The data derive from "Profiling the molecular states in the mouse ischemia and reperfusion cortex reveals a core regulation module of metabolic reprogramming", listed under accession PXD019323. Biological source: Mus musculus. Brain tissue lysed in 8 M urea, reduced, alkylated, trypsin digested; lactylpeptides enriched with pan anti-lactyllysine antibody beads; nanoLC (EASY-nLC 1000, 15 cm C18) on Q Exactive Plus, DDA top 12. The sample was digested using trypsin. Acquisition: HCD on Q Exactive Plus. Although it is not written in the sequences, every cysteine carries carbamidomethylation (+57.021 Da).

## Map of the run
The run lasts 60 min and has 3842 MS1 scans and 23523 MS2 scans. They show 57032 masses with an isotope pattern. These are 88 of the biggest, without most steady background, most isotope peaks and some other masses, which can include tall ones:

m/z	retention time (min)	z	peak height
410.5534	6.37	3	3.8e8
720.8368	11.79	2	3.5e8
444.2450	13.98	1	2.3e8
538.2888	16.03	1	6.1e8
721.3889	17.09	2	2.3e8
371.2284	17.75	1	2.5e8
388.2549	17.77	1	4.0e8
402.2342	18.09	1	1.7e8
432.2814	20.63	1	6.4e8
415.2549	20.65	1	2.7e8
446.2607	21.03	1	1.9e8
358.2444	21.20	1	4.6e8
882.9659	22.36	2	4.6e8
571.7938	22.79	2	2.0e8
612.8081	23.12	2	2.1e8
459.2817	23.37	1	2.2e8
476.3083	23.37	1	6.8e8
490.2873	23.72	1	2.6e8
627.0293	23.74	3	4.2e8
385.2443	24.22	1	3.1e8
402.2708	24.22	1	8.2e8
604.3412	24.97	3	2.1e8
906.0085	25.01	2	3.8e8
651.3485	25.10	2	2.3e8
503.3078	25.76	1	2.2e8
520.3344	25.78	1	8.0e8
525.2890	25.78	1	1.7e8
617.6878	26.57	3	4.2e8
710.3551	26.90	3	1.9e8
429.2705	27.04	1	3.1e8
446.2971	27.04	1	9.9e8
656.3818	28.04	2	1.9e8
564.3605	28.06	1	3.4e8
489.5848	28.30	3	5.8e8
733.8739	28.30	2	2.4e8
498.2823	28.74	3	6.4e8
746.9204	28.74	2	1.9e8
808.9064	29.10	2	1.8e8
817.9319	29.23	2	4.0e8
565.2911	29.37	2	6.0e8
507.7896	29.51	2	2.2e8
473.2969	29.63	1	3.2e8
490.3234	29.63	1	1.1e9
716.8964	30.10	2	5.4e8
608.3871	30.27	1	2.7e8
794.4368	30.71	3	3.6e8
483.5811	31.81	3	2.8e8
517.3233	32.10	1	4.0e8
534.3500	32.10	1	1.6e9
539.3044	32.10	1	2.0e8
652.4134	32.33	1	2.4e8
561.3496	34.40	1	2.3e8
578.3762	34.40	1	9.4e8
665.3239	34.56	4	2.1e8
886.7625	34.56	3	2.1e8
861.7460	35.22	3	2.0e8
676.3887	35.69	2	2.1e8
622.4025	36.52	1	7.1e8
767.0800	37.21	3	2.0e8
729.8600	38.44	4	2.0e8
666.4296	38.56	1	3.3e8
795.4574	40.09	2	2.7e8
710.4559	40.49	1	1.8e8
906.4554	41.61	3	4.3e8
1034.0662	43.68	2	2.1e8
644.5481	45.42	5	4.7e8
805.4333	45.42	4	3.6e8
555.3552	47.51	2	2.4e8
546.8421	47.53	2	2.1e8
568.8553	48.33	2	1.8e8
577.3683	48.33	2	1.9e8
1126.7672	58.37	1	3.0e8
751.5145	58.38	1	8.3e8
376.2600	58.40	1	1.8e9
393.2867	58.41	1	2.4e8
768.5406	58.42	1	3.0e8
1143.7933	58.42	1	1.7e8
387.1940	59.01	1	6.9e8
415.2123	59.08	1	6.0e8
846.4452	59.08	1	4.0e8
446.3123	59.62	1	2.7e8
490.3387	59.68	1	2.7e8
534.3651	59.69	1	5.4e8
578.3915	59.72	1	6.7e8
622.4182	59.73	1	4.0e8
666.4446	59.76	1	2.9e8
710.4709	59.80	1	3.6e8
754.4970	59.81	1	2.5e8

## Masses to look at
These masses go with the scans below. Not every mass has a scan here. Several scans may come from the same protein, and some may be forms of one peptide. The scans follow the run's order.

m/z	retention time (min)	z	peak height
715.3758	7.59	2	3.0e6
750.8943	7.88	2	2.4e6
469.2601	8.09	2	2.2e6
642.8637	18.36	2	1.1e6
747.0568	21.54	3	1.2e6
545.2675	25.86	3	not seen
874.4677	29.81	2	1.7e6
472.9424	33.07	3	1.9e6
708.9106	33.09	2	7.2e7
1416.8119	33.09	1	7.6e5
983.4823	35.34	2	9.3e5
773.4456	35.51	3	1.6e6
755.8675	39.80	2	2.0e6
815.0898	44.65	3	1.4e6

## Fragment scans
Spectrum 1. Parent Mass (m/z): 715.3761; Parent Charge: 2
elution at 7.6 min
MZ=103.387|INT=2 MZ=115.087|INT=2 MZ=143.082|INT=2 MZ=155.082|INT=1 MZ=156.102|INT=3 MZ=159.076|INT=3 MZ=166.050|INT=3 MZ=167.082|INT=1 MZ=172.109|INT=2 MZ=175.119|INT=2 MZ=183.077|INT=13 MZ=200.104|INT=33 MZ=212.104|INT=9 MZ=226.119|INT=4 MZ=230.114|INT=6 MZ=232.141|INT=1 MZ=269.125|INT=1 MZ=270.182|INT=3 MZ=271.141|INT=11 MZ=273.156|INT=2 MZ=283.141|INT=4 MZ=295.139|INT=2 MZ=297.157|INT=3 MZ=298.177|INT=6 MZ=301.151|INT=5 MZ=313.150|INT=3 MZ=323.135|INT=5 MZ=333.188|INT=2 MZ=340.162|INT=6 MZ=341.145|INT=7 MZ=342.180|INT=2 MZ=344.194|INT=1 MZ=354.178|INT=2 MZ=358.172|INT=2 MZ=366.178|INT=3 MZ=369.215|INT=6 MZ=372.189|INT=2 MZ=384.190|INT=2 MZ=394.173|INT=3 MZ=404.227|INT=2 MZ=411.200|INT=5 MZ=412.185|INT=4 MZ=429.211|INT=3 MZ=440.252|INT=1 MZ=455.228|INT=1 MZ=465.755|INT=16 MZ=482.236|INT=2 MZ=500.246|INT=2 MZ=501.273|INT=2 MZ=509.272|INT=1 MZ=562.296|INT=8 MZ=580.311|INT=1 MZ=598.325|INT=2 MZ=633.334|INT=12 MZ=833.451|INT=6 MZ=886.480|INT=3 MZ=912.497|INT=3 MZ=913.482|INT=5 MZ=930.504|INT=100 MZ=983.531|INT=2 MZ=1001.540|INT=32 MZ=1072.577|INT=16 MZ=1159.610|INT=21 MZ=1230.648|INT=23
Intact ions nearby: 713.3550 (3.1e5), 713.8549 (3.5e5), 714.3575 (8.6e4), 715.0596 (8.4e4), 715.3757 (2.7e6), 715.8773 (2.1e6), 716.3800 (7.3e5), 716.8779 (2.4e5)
Labelled peaks:
* 115.087 = int. AA-CO
* 143.082 = int. AA
* 159.076 = int. AS
* 172.109 = a(2)
* 175.119 = y(1)
* 183.077 = b(2)-NH3
* 200.104 = b(2)
* 212.104 = int. ASA-H2O
* 230.114 = int. ASA
* 232.141 = y(2)
* 270.182 = int. PK[+72.0211]-CO
* 271.141 = b(3)
* 298.177 = int. PK[+72.0211]
* 301.151 = int. ASAA
* 333.188 = y(3)
* 340.162 = b(4)-H2O
* 341.145 = b(4)-NH3
* 358.172 = b(4)
* 369.215 = int. APK[+72.0211]
* 404.227 = y(4)
* 411.200 = b(5)-H2O
* 412.185 = b(5)-NH3
* 429.211 = b(5)
* 440.252 = int. AAPK[+72.0211]
* 465.755 = y(9)(2+)
* 482.236 = b(6)-H2O
* 500.246 = b(6)
* 501.273 = y(10)(2+)
* 562.296 = y(6)
* 580.311 = y(12)(2+)
* 598.325 = int. PK[+72.0211]AGTA
* 633.334 = y(7)
* 833.451 = y(8)
* 912.497 = y(9)-H2O
* 913.482 = y(9)-NH3
* 930.504 = y(9)
* 983.531 = y(10)-H2O
* 1001.540 = y(10)
* 1072.577 = y(11)
* 1159.610 = y(12)
* 1230.648 = y(13)
Putative peptide: AQASAAPK[+72.0211]AGTATGR, 0.90

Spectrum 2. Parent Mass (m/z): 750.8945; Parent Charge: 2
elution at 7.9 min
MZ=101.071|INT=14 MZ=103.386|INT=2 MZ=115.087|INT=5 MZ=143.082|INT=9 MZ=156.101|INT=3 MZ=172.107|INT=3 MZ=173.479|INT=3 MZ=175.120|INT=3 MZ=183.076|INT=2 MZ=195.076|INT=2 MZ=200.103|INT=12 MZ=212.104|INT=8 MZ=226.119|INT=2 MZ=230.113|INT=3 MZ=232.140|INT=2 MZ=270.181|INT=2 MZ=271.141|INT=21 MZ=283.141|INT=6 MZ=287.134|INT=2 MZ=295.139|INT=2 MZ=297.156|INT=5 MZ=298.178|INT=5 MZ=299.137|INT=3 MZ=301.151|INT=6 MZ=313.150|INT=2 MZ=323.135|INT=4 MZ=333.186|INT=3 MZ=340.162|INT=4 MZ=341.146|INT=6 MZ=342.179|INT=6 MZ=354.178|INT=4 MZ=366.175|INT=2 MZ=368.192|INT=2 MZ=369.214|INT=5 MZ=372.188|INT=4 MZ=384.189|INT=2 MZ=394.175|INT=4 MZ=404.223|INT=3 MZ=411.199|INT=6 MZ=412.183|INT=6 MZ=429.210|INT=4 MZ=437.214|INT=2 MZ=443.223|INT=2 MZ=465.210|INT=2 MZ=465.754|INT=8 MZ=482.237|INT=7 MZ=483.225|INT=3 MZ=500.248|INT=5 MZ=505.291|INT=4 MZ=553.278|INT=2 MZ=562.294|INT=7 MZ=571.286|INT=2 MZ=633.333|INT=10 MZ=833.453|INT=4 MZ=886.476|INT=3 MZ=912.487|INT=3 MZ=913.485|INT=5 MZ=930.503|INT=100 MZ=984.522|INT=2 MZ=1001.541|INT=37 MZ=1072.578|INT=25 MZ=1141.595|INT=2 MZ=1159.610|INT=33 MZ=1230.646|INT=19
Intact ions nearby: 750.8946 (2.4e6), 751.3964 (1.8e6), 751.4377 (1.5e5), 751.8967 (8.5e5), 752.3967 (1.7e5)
Relative to scan 1, this peptide measures about 71.04 Da heavier. The peaks in common include scan 1's y(7), y(8), y(9), y(9)(2+), y(10), y(11), y(12) and y(13). Moved by the same mass: scan 1's b(2) to 271.141 (b(3) here), b(3) to 342.179 (b(4) here), b(4) to 429.210 (b(5) here), b(5) to 500.248 (b(6) here), b(6) to 571.286 (b(7) here).
Labelled peaks:
* 101.071 = Q immonium
* 115.087 = a(2)
* 143.082 = b(2)
* 172.107 = int. AQ-CO
* 175.120 = y(1)
* 200.103 = int. AQ
* 212.104 = int. ASA-H2O
* 230.113 = int. ASA
* 232.140 = y(2)
* 270.181 = int. PK[+72.0211]-CO
* 271.141 = b(3)
* 287.134 = int. QAS
* 298.178 = int. PK[+72.0211]
* 301.151 = int. ASAA
* 333.186 = y(3)
* 342.179 = b(4)
* 369.214 = int. APK[+72.0211]
* 404.223 = y(4)
* 411.199 = b(5)-H2O
* 412.183 = b(5)-NH3
* 429.210 = b(5)
* 465.754 = y(9)(2+)
* 482.237 = b(6)-H2O
* 483.225 = b(6)-NH3
* 500.248 = b(6)
* 553.278 = b(7)-H2O
* 562.294 = y(6)
* 571.286 = b(7)
* 633.333 = y(7)
* 833.453 = y(8)
* 912.487 = y(9)-H2O
* 913.485 = y(9)-NH3
* 930.503 = y(9)
* 984.522 = y(10)-NH3
* 1001.541 = y(10)
* 1072.578 = y(11)
* 1141.595 = y(12)-H2O
* 1159.610 = y(12)
* 1230.646 = y(13)
Putative peptide: AAQASAAPK[+72.0211]AGTATGR, 0.90

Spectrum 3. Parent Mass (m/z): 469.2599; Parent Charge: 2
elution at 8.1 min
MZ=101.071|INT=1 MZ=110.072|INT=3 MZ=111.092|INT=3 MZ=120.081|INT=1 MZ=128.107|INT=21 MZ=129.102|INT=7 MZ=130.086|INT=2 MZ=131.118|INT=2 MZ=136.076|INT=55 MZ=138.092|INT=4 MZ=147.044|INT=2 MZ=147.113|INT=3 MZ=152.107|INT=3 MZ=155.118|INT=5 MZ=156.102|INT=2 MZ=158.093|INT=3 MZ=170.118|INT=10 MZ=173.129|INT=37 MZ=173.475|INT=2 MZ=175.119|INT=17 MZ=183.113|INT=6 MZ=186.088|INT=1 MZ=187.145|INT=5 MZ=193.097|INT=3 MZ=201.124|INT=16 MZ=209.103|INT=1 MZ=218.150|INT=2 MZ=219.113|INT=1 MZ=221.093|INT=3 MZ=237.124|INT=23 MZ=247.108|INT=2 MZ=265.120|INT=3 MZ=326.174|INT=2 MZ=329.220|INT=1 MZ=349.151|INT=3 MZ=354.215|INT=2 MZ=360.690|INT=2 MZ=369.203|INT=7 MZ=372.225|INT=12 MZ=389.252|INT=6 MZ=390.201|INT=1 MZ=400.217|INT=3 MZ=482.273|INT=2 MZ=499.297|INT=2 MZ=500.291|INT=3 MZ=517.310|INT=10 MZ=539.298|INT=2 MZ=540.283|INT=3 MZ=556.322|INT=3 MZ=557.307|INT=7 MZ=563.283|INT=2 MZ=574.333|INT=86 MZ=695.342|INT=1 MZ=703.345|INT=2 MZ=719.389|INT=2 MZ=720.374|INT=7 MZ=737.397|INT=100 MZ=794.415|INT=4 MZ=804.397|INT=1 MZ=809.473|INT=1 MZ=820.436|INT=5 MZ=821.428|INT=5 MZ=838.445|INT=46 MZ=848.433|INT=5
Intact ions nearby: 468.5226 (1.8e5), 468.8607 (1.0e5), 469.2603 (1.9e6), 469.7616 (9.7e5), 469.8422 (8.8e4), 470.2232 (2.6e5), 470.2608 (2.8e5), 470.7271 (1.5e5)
Labelled peaks:
* 101.071 = Q immonium
* 136.076 = Y immonium
* 158.093 = y(1)-NH3
* 173.129 = a(2)
* 175.119 = y(1)
* 183.113 = b(2)-H2O
* 186.088 = int. GQ
* 193.097 = int. YG-CO
* 201.124 = b(2)
* 221.093 = int. YG
* 237.124 = int. TY-CO
* 247.108 = int. TY-H2O
* 265.120 = int. TY
* 349.151 = int. YGQ
* 360.690 = y(5)-NH3(2+)
* 369.203 = y(5)(2+)
* 372.225 = y(2)-NH3
* 389.252 = y(2)
* 400.217 = int. GQK[+86.0368]
* 499.297 = y(3)-H2O
* 517.310 = y(3)
* 556.322 = y(4)-H2O
* 557.307 = y(4)-NH3
* 563.283 = int. YGQK[+86.0368]
* 574.333 = y(4)
* 720.374 = y(5)-NH3
* 737.397 = y(5)
* 820.436 = y(6)-H2O
* 838.445 = y(6)
Putative peptide: VTYGQK[+86.0368]R, 0.90

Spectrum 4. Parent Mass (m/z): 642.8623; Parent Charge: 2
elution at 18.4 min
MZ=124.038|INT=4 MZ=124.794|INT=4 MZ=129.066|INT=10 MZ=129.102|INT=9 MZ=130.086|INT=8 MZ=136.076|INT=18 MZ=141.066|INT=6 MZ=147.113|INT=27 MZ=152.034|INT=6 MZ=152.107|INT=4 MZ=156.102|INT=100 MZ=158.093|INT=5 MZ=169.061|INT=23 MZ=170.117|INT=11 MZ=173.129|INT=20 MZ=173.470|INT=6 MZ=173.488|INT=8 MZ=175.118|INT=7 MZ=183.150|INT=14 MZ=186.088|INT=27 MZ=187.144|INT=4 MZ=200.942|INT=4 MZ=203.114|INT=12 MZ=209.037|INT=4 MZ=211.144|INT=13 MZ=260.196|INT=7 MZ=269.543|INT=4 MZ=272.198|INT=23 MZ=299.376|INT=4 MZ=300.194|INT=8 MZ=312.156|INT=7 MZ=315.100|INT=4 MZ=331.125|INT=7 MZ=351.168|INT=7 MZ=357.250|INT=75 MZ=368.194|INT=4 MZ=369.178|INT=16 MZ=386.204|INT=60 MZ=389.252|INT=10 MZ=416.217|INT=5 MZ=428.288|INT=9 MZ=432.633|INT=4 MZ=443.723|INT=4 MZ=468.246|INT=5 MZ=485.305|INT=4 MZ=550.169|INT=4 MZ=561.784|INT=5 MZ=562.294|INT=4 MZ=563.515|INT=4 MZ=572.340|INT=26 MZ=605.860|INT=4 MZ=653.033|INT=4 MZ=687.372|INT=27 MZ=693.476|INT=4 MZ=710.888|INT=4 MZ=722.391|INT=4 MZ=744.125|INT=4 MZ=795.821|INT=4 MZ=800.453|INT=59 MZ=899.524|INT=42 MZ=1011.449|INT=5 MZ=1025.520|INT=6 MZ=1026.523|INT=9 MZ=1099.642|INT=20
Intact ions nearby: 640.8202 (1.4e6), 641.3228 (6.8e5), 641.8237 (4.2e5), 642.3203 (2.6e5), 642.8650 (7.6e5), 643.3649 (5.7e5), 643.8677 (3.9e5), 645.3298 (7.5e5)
Labelled peaks:
* 129.066 = int. GA
* 129.102 = y(1)-H2O
* 130.086 = y(1)-NH3
* 147.113 = y(1)
* 158.093 = a(2)
* 169.061 = b(2)-NH3
* 183.150 = int. PI-CO
* 186.088 = b(2)
* 211.144 = int. PI
* 260.196 = y(2)
* 272.198 = int. K[+72.0211]V-CO
* 300.194 = int. K[+72.0211]V
* 331.125 = int. DSGA
* 357.250 = y(3)
* 368.194 = b(3)-H2O
* 369.178 = b(3)-NH3
* 386.204 = b(3)
* 428.288 = y(4)
* 468.246 = b(4)-NH3
* 485.305 = y(5)
* 572.340 = y(6)
* 687.372 = y(7)
* 800.453 = y(8)
* 899.524 = y(9)
* 1025.520 = b(10)
* 1099.642 = y(10)
Putative peptide: GQK[+72.0211]VLDSGAPIK, 0.90

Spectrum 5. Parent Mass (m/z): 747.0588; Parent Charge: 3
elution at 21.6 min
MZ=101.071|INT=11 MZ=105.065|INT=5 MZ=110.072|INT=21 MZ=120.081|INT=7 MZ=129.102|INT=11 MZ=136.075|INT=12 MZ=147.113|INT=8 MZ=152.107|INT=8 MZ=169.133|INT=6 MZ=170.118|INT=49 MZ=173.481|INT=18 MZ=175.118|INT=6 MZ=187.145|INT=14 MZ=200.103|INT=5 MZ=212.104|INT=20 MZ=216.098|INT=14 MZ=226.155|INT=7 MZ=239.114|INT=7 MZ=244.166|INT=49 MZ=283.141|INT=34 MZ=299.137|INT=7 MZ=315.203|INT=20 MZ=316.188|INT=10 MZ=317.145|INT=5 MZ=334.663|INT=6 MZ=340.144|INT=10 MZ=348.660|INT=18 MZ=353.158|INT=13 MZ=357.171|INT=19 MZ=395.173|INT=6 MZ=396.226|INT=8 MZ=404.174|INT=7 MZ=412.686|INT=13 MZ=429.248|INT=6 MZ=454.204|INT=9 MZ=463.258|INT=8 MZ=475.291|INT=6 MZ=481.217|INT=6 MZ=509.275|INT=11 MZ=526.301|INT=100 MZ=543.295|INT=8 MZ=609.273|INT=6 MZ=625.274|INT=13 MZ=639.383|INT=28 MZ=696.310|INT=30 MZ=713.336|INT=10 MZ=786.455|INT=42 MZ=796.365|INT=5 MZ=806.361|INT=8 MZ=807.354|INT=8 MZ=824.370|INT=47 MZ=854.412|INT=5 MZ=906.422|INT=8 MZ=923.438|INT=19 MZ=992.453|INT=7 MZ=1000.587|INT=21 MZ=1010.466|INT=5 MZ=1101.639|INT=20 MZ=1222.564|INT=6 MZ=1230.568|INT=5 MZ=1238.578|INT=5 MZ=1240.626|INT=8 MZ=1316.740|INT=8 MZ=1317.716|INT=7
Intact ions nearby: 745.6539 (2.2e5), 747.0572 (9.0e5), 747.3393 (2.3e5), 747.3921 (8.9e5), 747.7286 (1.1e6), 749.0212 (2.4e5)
Labelled peaks:
* 101.071 = Q immonium
* 110.072 = H immonium
* 120.081 = F immonium
* 129.102 = y(1)-H2O
* 147.113 = y(1)
* 200.103 = int. AQ
* 212.104 = int. PN
* 216.098 = b(2)
* 226.155 = y(2)-H2O
* 239.114 = int. HT
* 244.166 = y(2)
* 283.141 = int. PNA
* 299.137 = int. SQT-H2O
* 315.203 = y(3)
* 316.188 = int. TK[+86.0368]
* 317.145 = int. SQT
* 340.144 = b(7)-NH3(2+)
* 348.660 = b(7)(2+)
* 353.158 = b(3)
* 396.226 = int. LPNA
* 404.174 = b(8)-NH3(2+)
* 412.686 = b(8)(2+)
* 429.248 = y(4)
* 454.204 = b(4)
* 463.258 = int. TK[+86.0368]F
* 475.291 = int. K[+86.0368]FL
* 509.275 = y(5)-NH3
* 526.301 = y(5)
* 625.274 = b(6)
* 639.383 = y(6)
* 696.310 = b(7)
* 786.455 = y(7)
* 806.361 = b(8)-H2O
* 807.354 = b(8)-NH3
* 824.370 = b(8)
* 906.422 = b(9)-NH3
* 923.438 = b(9)
* 992.453 = b(10)-H2O
* 1000.587 = y(8)
* 1010.466 = b(10)
* 1101.639 = y(9)
* 1222.564 = b(12)-NH3
* 1316.740 = y(11)
Putative peptide: SQHTGNAQVSQTK[+86.0368]FLPNAPK, 0.90

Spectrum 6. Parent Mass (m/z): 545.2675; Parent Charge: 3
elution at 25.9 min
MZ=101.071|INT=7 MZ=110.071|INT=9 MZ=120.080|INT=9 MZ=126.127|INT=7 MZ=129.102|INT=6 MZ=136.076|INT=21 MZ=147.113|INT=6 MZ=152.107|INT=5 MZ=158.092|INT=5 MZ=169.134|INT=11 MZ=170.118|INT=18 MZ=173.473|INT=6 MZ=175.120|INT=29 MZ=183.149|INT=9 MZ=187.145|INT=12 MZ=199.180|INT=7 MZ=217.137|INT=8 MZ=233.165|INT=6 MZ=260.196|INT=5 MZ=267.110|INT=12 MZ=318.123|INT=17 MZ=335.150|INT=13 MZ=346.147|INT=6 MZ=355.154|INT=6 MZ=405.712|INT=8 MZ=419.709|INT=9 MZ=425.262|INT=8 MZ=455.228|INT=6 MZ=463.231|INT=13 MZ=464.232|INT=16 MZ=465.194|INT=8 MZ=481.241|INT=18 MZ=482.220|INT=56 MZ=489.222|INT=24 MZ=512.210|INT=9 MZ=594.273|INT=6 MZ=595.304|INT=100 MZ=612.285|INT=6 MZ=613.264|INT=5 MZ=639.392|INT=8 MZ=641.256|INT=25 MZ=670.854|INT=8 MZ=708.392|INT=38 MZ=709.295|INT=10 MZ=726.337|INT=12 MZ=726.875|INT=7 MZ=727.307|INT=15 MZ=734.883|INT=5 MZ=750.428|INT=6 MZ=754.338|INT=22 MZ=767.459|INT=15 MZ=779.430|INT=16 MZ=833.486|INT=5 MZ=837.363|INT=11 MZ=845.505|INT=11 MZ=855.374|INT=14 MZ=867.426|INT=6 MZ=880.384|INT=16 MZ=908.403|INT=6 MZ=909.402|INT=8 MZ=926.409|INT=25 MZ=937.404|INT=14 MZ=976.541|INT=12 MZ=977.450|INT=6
Labelled peaks:
* 101.071 = Q immonium
* 110.071 = H immonium
* 120.080 = F immonium
* 158.092 = y(1)-NH3
* 175.120 = y(1)
* 267.110 = b(2)
* 318.123 = y(2)-NH3
* 335.150 = y(2)
* 355.154 = b(5)-H2O(2+)
* 463.231 = b(3)-H2O
* 465.194 = y(3)-NH3
* 481.241 = b(3)
* 482.220 = y(3)
* 594.273 = b(4)-H2O
* 595.304 = y(4)
* 612.285 = b(4)
* 708.392 = y(5)
* 709.295 = b(5)-H2O
* 727.307 = b(5)
* 779.430 = y(6)
* 837.363 = b(6)-H2O
* 855.374 = b(6)
* 908.403 = b(7)-H2O
* 926.409 = b(7)
Putative peptide: EHK[+86.0368]MDQAIIFCR, 0.90

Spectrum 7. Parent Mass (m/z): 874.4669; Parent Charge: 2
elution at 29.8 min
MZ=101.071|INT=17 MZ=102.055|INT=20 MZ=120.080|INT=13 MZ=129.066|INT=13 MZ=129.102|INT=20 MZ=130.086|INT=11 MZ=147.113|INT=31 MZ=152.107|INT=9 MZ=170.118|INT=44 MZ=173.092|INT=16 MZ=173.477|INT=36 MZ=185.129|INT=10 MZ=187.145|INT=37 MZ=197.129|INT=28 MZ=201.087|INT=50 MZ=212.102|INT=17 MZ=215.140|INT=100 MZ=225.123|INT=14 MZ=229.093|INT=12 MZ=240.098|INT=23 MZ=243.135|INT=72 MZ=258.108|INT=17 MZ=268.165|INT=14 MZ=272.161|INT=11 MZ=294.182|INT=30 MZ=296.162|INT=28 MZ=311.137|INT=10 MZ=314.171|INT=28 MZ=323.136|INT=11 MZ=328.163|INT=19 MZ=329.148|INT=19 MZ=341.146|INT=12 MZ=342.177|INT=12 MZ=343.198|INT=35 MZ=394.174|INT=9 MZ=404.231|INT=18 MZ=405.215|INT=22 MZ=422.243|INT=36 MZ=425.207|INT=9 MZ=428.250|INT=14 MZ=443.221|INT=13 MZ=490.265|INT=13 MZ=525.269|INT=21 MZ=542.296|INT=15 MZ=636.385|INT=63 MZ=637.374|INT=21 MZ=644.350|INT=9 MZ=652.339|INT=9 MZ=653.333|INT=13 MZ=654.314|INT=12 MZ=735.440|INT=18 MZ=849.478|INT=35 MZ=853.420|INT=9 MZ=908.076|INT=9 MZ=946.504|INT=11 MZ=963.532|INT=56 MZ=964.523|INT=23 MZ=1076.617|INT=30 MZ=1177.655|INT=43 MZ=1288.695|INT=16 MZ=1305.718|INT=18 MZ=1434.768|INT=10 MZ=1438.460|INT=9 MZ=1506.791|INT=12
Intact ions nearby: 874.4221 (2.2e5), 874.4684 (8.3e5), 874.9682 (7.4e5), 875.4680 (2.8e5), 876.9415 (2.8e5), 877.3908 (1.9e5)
Labelled peaks:
* 101.071 = Q immonium
* 102.055 = a(1)
* 120.080 = F immonium
* 129.102 = y(1)-H2O
* 130.086 = y(1)-NH3
* 147.113 = y(1)
* 173.092 = int. AE-CO
* 185.129 = int. LA
* 201.087 = int. AE
* 215.140 = a(2)
* 225.123 = b(2)-H2O
* 229.093 = int. NN
* 240.098 = int. EQ-H2O
* 243.135 = b(2)
* 258.108 = int. EQ
* 294.182 = y(2)
* 296.162 = b(3)-H2O
* 311.137 = int. AEQ-H2O
* 314.171 = b(3)
* 328.163 = int. NNV
* 329.148 = int. AEQ
* 342.177 = int. LNN
* 343.198 = int. K[+86.0368]Q
* 404.231 = y(3)-H2O
* 405.215 = y(3)-NH3
* 422.243 = y(3)
* 425.207 = b(4)-H2O
* 428.250 = int. NVK[+86.0368]
* 443.221 = b(4)
* 490.265 = int. K[+86.0368]QF
* 542.296 = int. NNVK[+86.0368]
* 644.350 = y(10)-H2O(2+)
* 654.314 = b(6)-H2O
* 735.440 = y(5)
* 849.478 = y(6)
* 946.504 = y(7)-NH3
* 963.532 = y(7)
* 1076.617 = y(8)
* 1177.655 = y(9)
* 1288.695 = y(10)-NH3
* 1305.718 = y(10)
* 1434.768 = y(11)
Putative peptide: ELAEQTLNNVK[+86.0368]QFK, 0.90

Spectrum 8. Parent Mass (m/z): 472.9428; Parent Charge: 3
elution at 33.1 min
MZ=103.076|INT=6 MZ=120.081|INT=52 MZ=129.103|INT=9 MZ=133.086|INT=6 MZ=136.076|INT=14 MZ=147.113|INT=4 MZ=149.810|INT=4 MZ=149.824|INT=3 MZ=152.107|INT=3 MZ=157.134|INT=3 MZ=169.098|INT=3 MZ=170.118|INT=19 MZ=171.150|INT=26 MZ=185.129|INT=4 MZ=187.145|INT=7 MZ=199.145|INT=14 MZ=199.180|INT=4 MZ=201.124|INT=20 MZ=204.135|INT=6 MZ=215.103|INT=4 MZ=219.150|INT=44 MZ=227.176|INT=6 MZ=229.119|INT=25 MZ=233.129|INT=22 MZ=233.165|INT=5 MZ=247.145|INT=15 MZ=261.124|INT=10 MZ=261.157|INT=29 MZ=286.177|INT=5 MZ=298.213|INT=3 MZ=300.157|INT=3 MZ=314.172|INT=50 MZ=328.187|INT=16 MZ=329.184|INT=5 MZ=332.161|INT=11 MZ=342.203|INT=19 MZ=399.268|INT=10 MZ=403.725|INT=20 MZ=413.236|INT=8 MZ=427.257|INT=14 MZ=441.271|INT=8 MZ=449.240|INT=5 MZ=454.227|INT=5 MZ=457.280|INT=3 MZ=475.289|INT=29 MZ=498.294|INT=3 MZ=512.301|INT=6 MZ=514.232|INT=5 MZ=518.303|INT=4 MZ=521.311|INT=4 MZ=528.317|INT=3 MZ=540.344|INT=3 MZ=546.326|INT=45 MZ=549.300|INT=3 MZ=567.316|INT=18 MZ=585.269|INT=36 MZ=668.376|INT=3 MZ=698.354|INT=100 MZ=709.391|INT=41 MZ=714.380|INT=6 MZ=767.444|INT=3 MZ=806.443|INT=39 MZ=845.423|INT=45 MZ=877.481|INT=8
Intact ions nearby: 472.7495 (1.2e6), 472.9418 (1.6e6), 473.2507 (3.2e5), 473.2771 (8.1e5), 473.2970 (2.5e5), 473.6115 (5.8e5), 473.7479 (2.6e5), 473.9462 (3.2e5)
Labelled peaks:
* 129.103 = y(1)-H2O
* 136.076 = Y immonium
* 147.113 = y(1)
* 171.150 = a(2)
* 199.145 = b(2)
* 204.135 = y(2)
* 261.157 = y(3)
* 286.177 = a(3)
* 298.213 = int. LLA
* 314.172 = b(3)
* 328.187 = int. VDL
* 329.184 = int. K[+86.0368]GG
* 332.161 = int. APY
* 342.203 = int. DLL
* 403.725 = y(7)(2+)
* 427.257 = b(4)
* 441.271 = int. VDLL
* 449.240 = int. YAK[+86.0368]
* 457.280 = y(4)-H2O
* 475.289 = y(4)
* 540.344 = b(5)
* 546.326 = y(5)
* 709.391 = y(6)
* 806.443 = y(7)
* 877.481 = y(8)
Putative peptide: VVDLLAPYAK[+86.0368]GGK, 0.90

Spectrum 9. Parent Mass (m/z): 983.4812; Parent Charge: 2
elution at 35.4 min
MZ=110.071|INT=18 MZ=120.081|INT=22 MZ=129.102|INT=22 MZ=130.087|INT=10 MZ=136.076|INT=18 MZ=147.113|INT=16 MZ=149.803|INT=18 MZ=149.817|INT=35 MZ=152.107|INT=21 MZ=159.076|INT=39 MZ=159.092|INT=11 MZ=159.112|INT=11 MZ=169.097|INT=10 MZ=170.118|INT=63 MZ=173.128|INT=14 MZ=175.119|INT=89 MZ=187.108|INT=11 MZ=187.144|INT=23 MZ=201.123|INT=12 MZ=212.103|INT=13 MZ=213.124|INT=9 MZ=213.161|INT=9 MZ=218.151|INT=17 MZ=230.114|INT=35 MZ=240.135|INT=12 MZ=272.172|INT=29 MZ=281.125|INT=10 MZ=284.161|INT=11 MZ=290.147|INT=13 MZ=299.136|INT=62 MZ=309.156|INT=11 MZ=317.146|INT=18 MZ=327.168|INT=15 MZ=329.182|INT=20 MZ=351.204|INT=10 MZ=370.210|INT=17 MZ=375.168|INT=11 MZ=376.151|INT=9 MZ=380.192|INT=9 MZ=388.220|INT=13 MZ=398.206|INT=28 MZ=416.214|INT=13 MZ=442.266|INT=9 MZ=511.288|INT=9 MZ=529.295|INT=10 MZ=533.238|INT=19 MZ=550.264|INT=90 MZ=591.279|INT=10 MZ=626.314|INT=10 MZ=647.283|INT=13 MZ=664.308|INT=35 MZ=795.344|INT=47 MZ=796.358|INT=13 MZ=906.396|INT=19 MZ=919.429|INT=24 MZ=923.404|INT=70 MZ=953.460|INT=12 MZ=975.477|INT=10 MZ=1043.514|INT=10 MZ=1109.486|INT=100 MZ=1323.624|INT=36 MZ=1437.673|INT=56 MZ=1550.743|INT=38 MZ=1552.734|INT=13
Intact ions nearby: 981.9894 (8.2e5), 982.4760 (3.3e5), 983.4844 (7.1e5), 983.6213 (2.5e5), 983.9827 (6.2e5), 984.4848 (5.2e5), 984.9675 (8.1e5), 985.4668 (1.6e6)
Labelled peaks:
* 136.076 = Y immonium
* 159.076 = b(2)
* 159.092 = W immonium
* 159.112 = int. SV-CO
* 169.097 = int. SV-H2O
* 175.119 = y(1)
* 187.108 = int. SV
* 212.103 = b(3)-H2O
* 213.161 = int. VL
* 230.114 = b(3)
* 290.147 = y(2)
* 299.136 = b(4)-H2O
* 317.146 = b(4)
* 329.182 = int. NK[+86.0368]
* 375.168 = int. NPY
* 376.151 = int. PYD
* 388.220 = a(5)
* 398.206 = b(5)-H2O
* 416.214 = b(5)
* 442.266 = int. LNK[+86.0368]
* 511.288 = b(6)-H2O
* 529.295 = b(6)
* 533.238 = y(4)-NH3
* 550.264 = y(4)
* 626.314 = b(7)-NH3
* 647.283 = y(5)-NH3
* 664.308 = y(5)
* 795.344 = y(6)
* 923.404 = y(7)
* 1109.486 = y(8)
* 1323.624 = y(9)
* 1550.743 = y(11)
Putative peptide: TGASVLNK[+86.0368]WQMNPYDR, 0.90

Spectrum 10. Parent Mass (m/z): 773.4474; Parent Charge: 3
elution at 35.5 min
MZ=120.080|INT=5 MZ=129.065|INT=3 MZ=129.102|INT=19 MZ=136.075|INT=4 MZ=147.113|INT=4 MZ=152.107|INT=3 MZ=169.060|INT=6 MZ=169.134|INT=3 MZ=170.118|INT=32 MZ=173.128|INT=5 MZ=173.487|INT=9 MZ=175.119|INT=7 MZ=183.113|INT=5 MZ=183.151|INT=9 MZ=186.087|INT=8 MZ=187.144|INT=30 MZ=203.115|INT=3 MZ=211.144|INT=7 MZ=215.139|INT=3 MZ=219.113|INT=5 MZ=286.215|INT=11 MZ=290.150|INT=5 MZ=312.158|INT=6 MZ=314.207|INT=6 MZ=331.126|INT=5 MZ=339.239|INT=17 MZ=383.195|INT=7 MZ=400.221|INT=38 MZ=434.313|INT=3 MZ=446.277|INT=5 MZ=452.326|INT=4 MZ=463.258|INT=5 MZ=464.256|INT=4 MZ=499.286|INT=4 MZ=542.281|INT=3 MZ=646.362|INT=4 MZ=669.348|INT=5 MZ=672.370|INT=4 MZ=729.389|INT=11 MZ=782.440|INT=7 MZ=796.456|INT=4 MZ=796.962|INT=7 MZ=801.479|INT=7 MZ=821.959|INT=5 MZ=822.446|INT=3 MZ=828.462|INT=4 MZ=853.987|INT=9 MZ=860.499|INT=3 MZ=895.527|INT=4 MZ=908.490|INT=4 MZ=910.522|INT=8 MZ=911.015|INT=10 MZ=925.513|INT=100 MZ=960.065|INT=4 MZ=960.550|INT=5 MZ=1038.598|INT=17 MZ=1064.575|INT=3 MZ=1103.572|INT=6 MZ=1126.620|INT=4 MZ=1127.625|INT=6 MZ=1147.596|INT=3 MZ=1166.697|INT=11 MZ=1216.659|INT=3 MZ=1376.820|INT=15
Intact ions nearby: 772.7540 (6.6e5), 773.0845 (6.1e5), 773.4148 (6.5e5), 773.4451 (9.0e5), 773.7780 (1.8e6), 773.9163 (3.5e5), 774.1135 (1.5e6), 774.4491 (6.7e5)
Labelled peaks:
* 129.065 = int. GA
* 169.060 = b(2)-NH3
* 175.119 = y(1)
* 183.151 = int. PI-CO
* 186.087 = b(2)
* 187.144 = int. TL-CO
* 211.144 = int. PI
* 215.139 = int. TL
* 286.215 = int. K[+86.0368]V-CO
* 314.207 = int. K[+86.0368]V
* 331.126 = int. DSGA
* 339.239 = int. PIK
* 383.195 = b(3)-NH3
* 400.221 = b(3)
* 446.277 = y(4)
* 452.326 = int. PIKI
* 463.258 = y(9)(2+)
* 499.286 = b(4)
* 672.370 = y(6)
* 729.389 = y(7)
* 796.456 = y(16)(2+)
* 796.962 = y(16)(2+) M+1
* 828.462 = y(8)
* 853.987 = y(17)(2+)
* 908.490 = y(9)-NH3
* 910.522 = y(18)(2+)
* 925.513 = y(9)
* 960.065 = y(19)(2+)
* 1038.598 = y(10)
* 1166.697 = y(11)
* 1376.820 = y(13)
Putative peptide: GQK[+86.0368]VLDSGAPIKIPVGPETLGR, 0.90

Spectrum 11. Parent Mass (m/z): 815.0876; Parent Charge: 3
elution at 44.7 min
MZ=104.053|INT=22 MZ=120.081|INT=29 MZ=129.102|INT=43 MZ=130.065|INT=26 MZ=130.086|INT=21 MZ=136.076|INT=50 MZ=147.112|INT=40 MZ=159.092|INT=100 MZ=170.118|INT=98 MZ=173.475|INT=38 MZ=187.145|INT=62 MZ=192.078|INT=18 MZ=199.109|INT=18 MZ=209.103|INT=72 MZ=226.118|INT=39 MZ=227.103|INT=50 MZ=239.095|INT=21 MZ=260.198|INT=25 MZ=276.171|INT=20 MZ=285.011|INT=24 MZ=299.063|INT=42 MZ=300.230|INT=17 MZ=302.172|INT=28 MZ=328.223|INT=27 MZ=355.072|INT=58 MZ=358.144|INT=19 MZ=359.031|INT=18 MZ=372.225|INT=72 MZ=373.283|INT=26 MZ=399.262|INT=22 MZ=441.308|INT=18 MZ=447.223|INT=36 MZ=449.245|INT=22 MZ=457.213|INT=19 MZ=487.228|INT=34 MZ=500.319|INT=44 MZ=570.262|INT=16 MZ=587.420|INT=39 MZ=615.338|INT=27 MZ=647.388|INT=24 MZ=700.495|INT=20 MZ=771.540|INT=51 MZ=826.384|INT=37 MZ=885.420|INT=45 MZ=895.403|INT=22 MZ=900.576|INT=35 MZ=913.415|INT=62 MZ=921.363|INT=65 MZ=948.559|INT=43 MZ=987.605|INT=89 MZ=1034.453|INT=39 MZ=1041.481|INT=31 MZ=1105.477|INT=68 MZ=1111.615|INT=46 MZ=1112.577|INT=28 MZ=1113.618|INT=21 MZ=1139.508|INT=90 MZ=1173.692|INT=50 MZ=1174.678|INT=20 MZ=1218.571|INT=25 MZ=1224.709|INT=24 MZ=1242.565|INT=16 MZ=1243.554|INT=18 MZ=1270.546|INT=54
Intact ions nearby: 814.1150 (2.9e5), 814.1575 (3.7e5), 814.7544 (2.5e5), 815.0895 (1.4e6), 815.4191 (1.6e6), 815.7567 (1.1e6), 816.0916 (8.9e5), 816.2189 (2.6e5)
Labelled peaks:
* 104.053 = M immonium
* 129.102 = y(1)-H2O
* 130.086 = y(1)-NH3
* 147.112 = y(1)
* 159.092 = W immonium
* 187.145 = y(3)(2+)
* 226.118 = int. PGA
* 260.198 = y(2)
* 358.144 = int. PEM
* 373.283 = y(3)
* 399.262 = int. AIK[+86.0368]
* 441.308 = int. IK[+86.0368]I
* 457.213 = b(9)(2+)
* 487.228 = b(4)
* 570.262 = b(11)(2+)
* 587.420 = y(4)
* 700.495 = y(5)
* 771.540 = y(6)
* 826.384 = b(8)
* 885.420 = a(9)
* 895.403 = b(9)-H2O
* 900.576 = y(7)
* 913.415 = b(9)
* 987.605 = y(8)
* 1139.508 = b(11)
* 1173.692 = y(9)
* 1242.565 = a(12)
* 1270.546 = b(12)
Putative peptide: DNTRPGANSPEMWSEAIK[+86.0368]ILK, 0.90

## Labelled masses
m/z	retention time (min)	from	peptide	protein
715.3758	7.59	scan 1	AQASAAPK[+72.0211]AGTATGR	Atp5f1b
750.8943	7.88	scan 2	AAQASAAPK[+72.0211]AGTATGR	Atp5f1b
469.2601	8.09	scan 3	VTYGQK[+86.0368]R	Ddx1
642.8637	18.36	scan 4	GQK[+72.0211]VLDSGAPIK	Atp5f1b
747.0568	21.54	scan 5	SQHTGNAQVSQTK[+86.0368]FLPNAPK	Ddx1
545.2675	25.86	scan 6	EHK[+86.0368]MDQAIIFCR	Ddx1
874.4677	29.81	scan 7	ELAEQTLNNVK[+86.0368]QFK	Ddx1
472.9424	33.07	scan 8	VVDLLAPYAK[+86.0368]GGK	Atp5f1b
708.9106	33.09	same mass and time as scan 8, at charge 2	VVDLLAPYAK[+86.0368]GGK	Atp5f1b
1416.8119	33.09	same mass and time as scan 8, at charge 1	VVDLLAPYAK[+86.0368]GGK	Atp5f1b
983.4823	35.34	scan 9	TGASVLNK[+86.0368]WQMNPYDR	Ddx1
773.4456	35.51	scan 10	GQK[+86.0368]VLDSGAPIKIPVGPETLGR	Atp5f1b
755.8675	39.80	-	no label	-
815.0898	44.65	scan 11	DNTRPGANSPEMWSEAIK[+86.0368]ILK	Ddx1

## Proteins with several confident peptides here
- Scans 1, 2, 4, 8 and 10: 5 peptides of ATP synthase F(1) complex catalytic subunit beta, mitochondrial (Atp5f1b, P56480). These scans cover residues 47-62, 122-143 and 189-201 of its 529 residues.
- Scans 3, 5, 6, 7, 9 and 11: 6 peptides of ATP-dependent RNA helicase DDX1 (Ddx1, Q91VR5). These scans cover residues 83-98, 269-288, 297-310, 473-493, 503-514 and 688-694 of its 740 residues.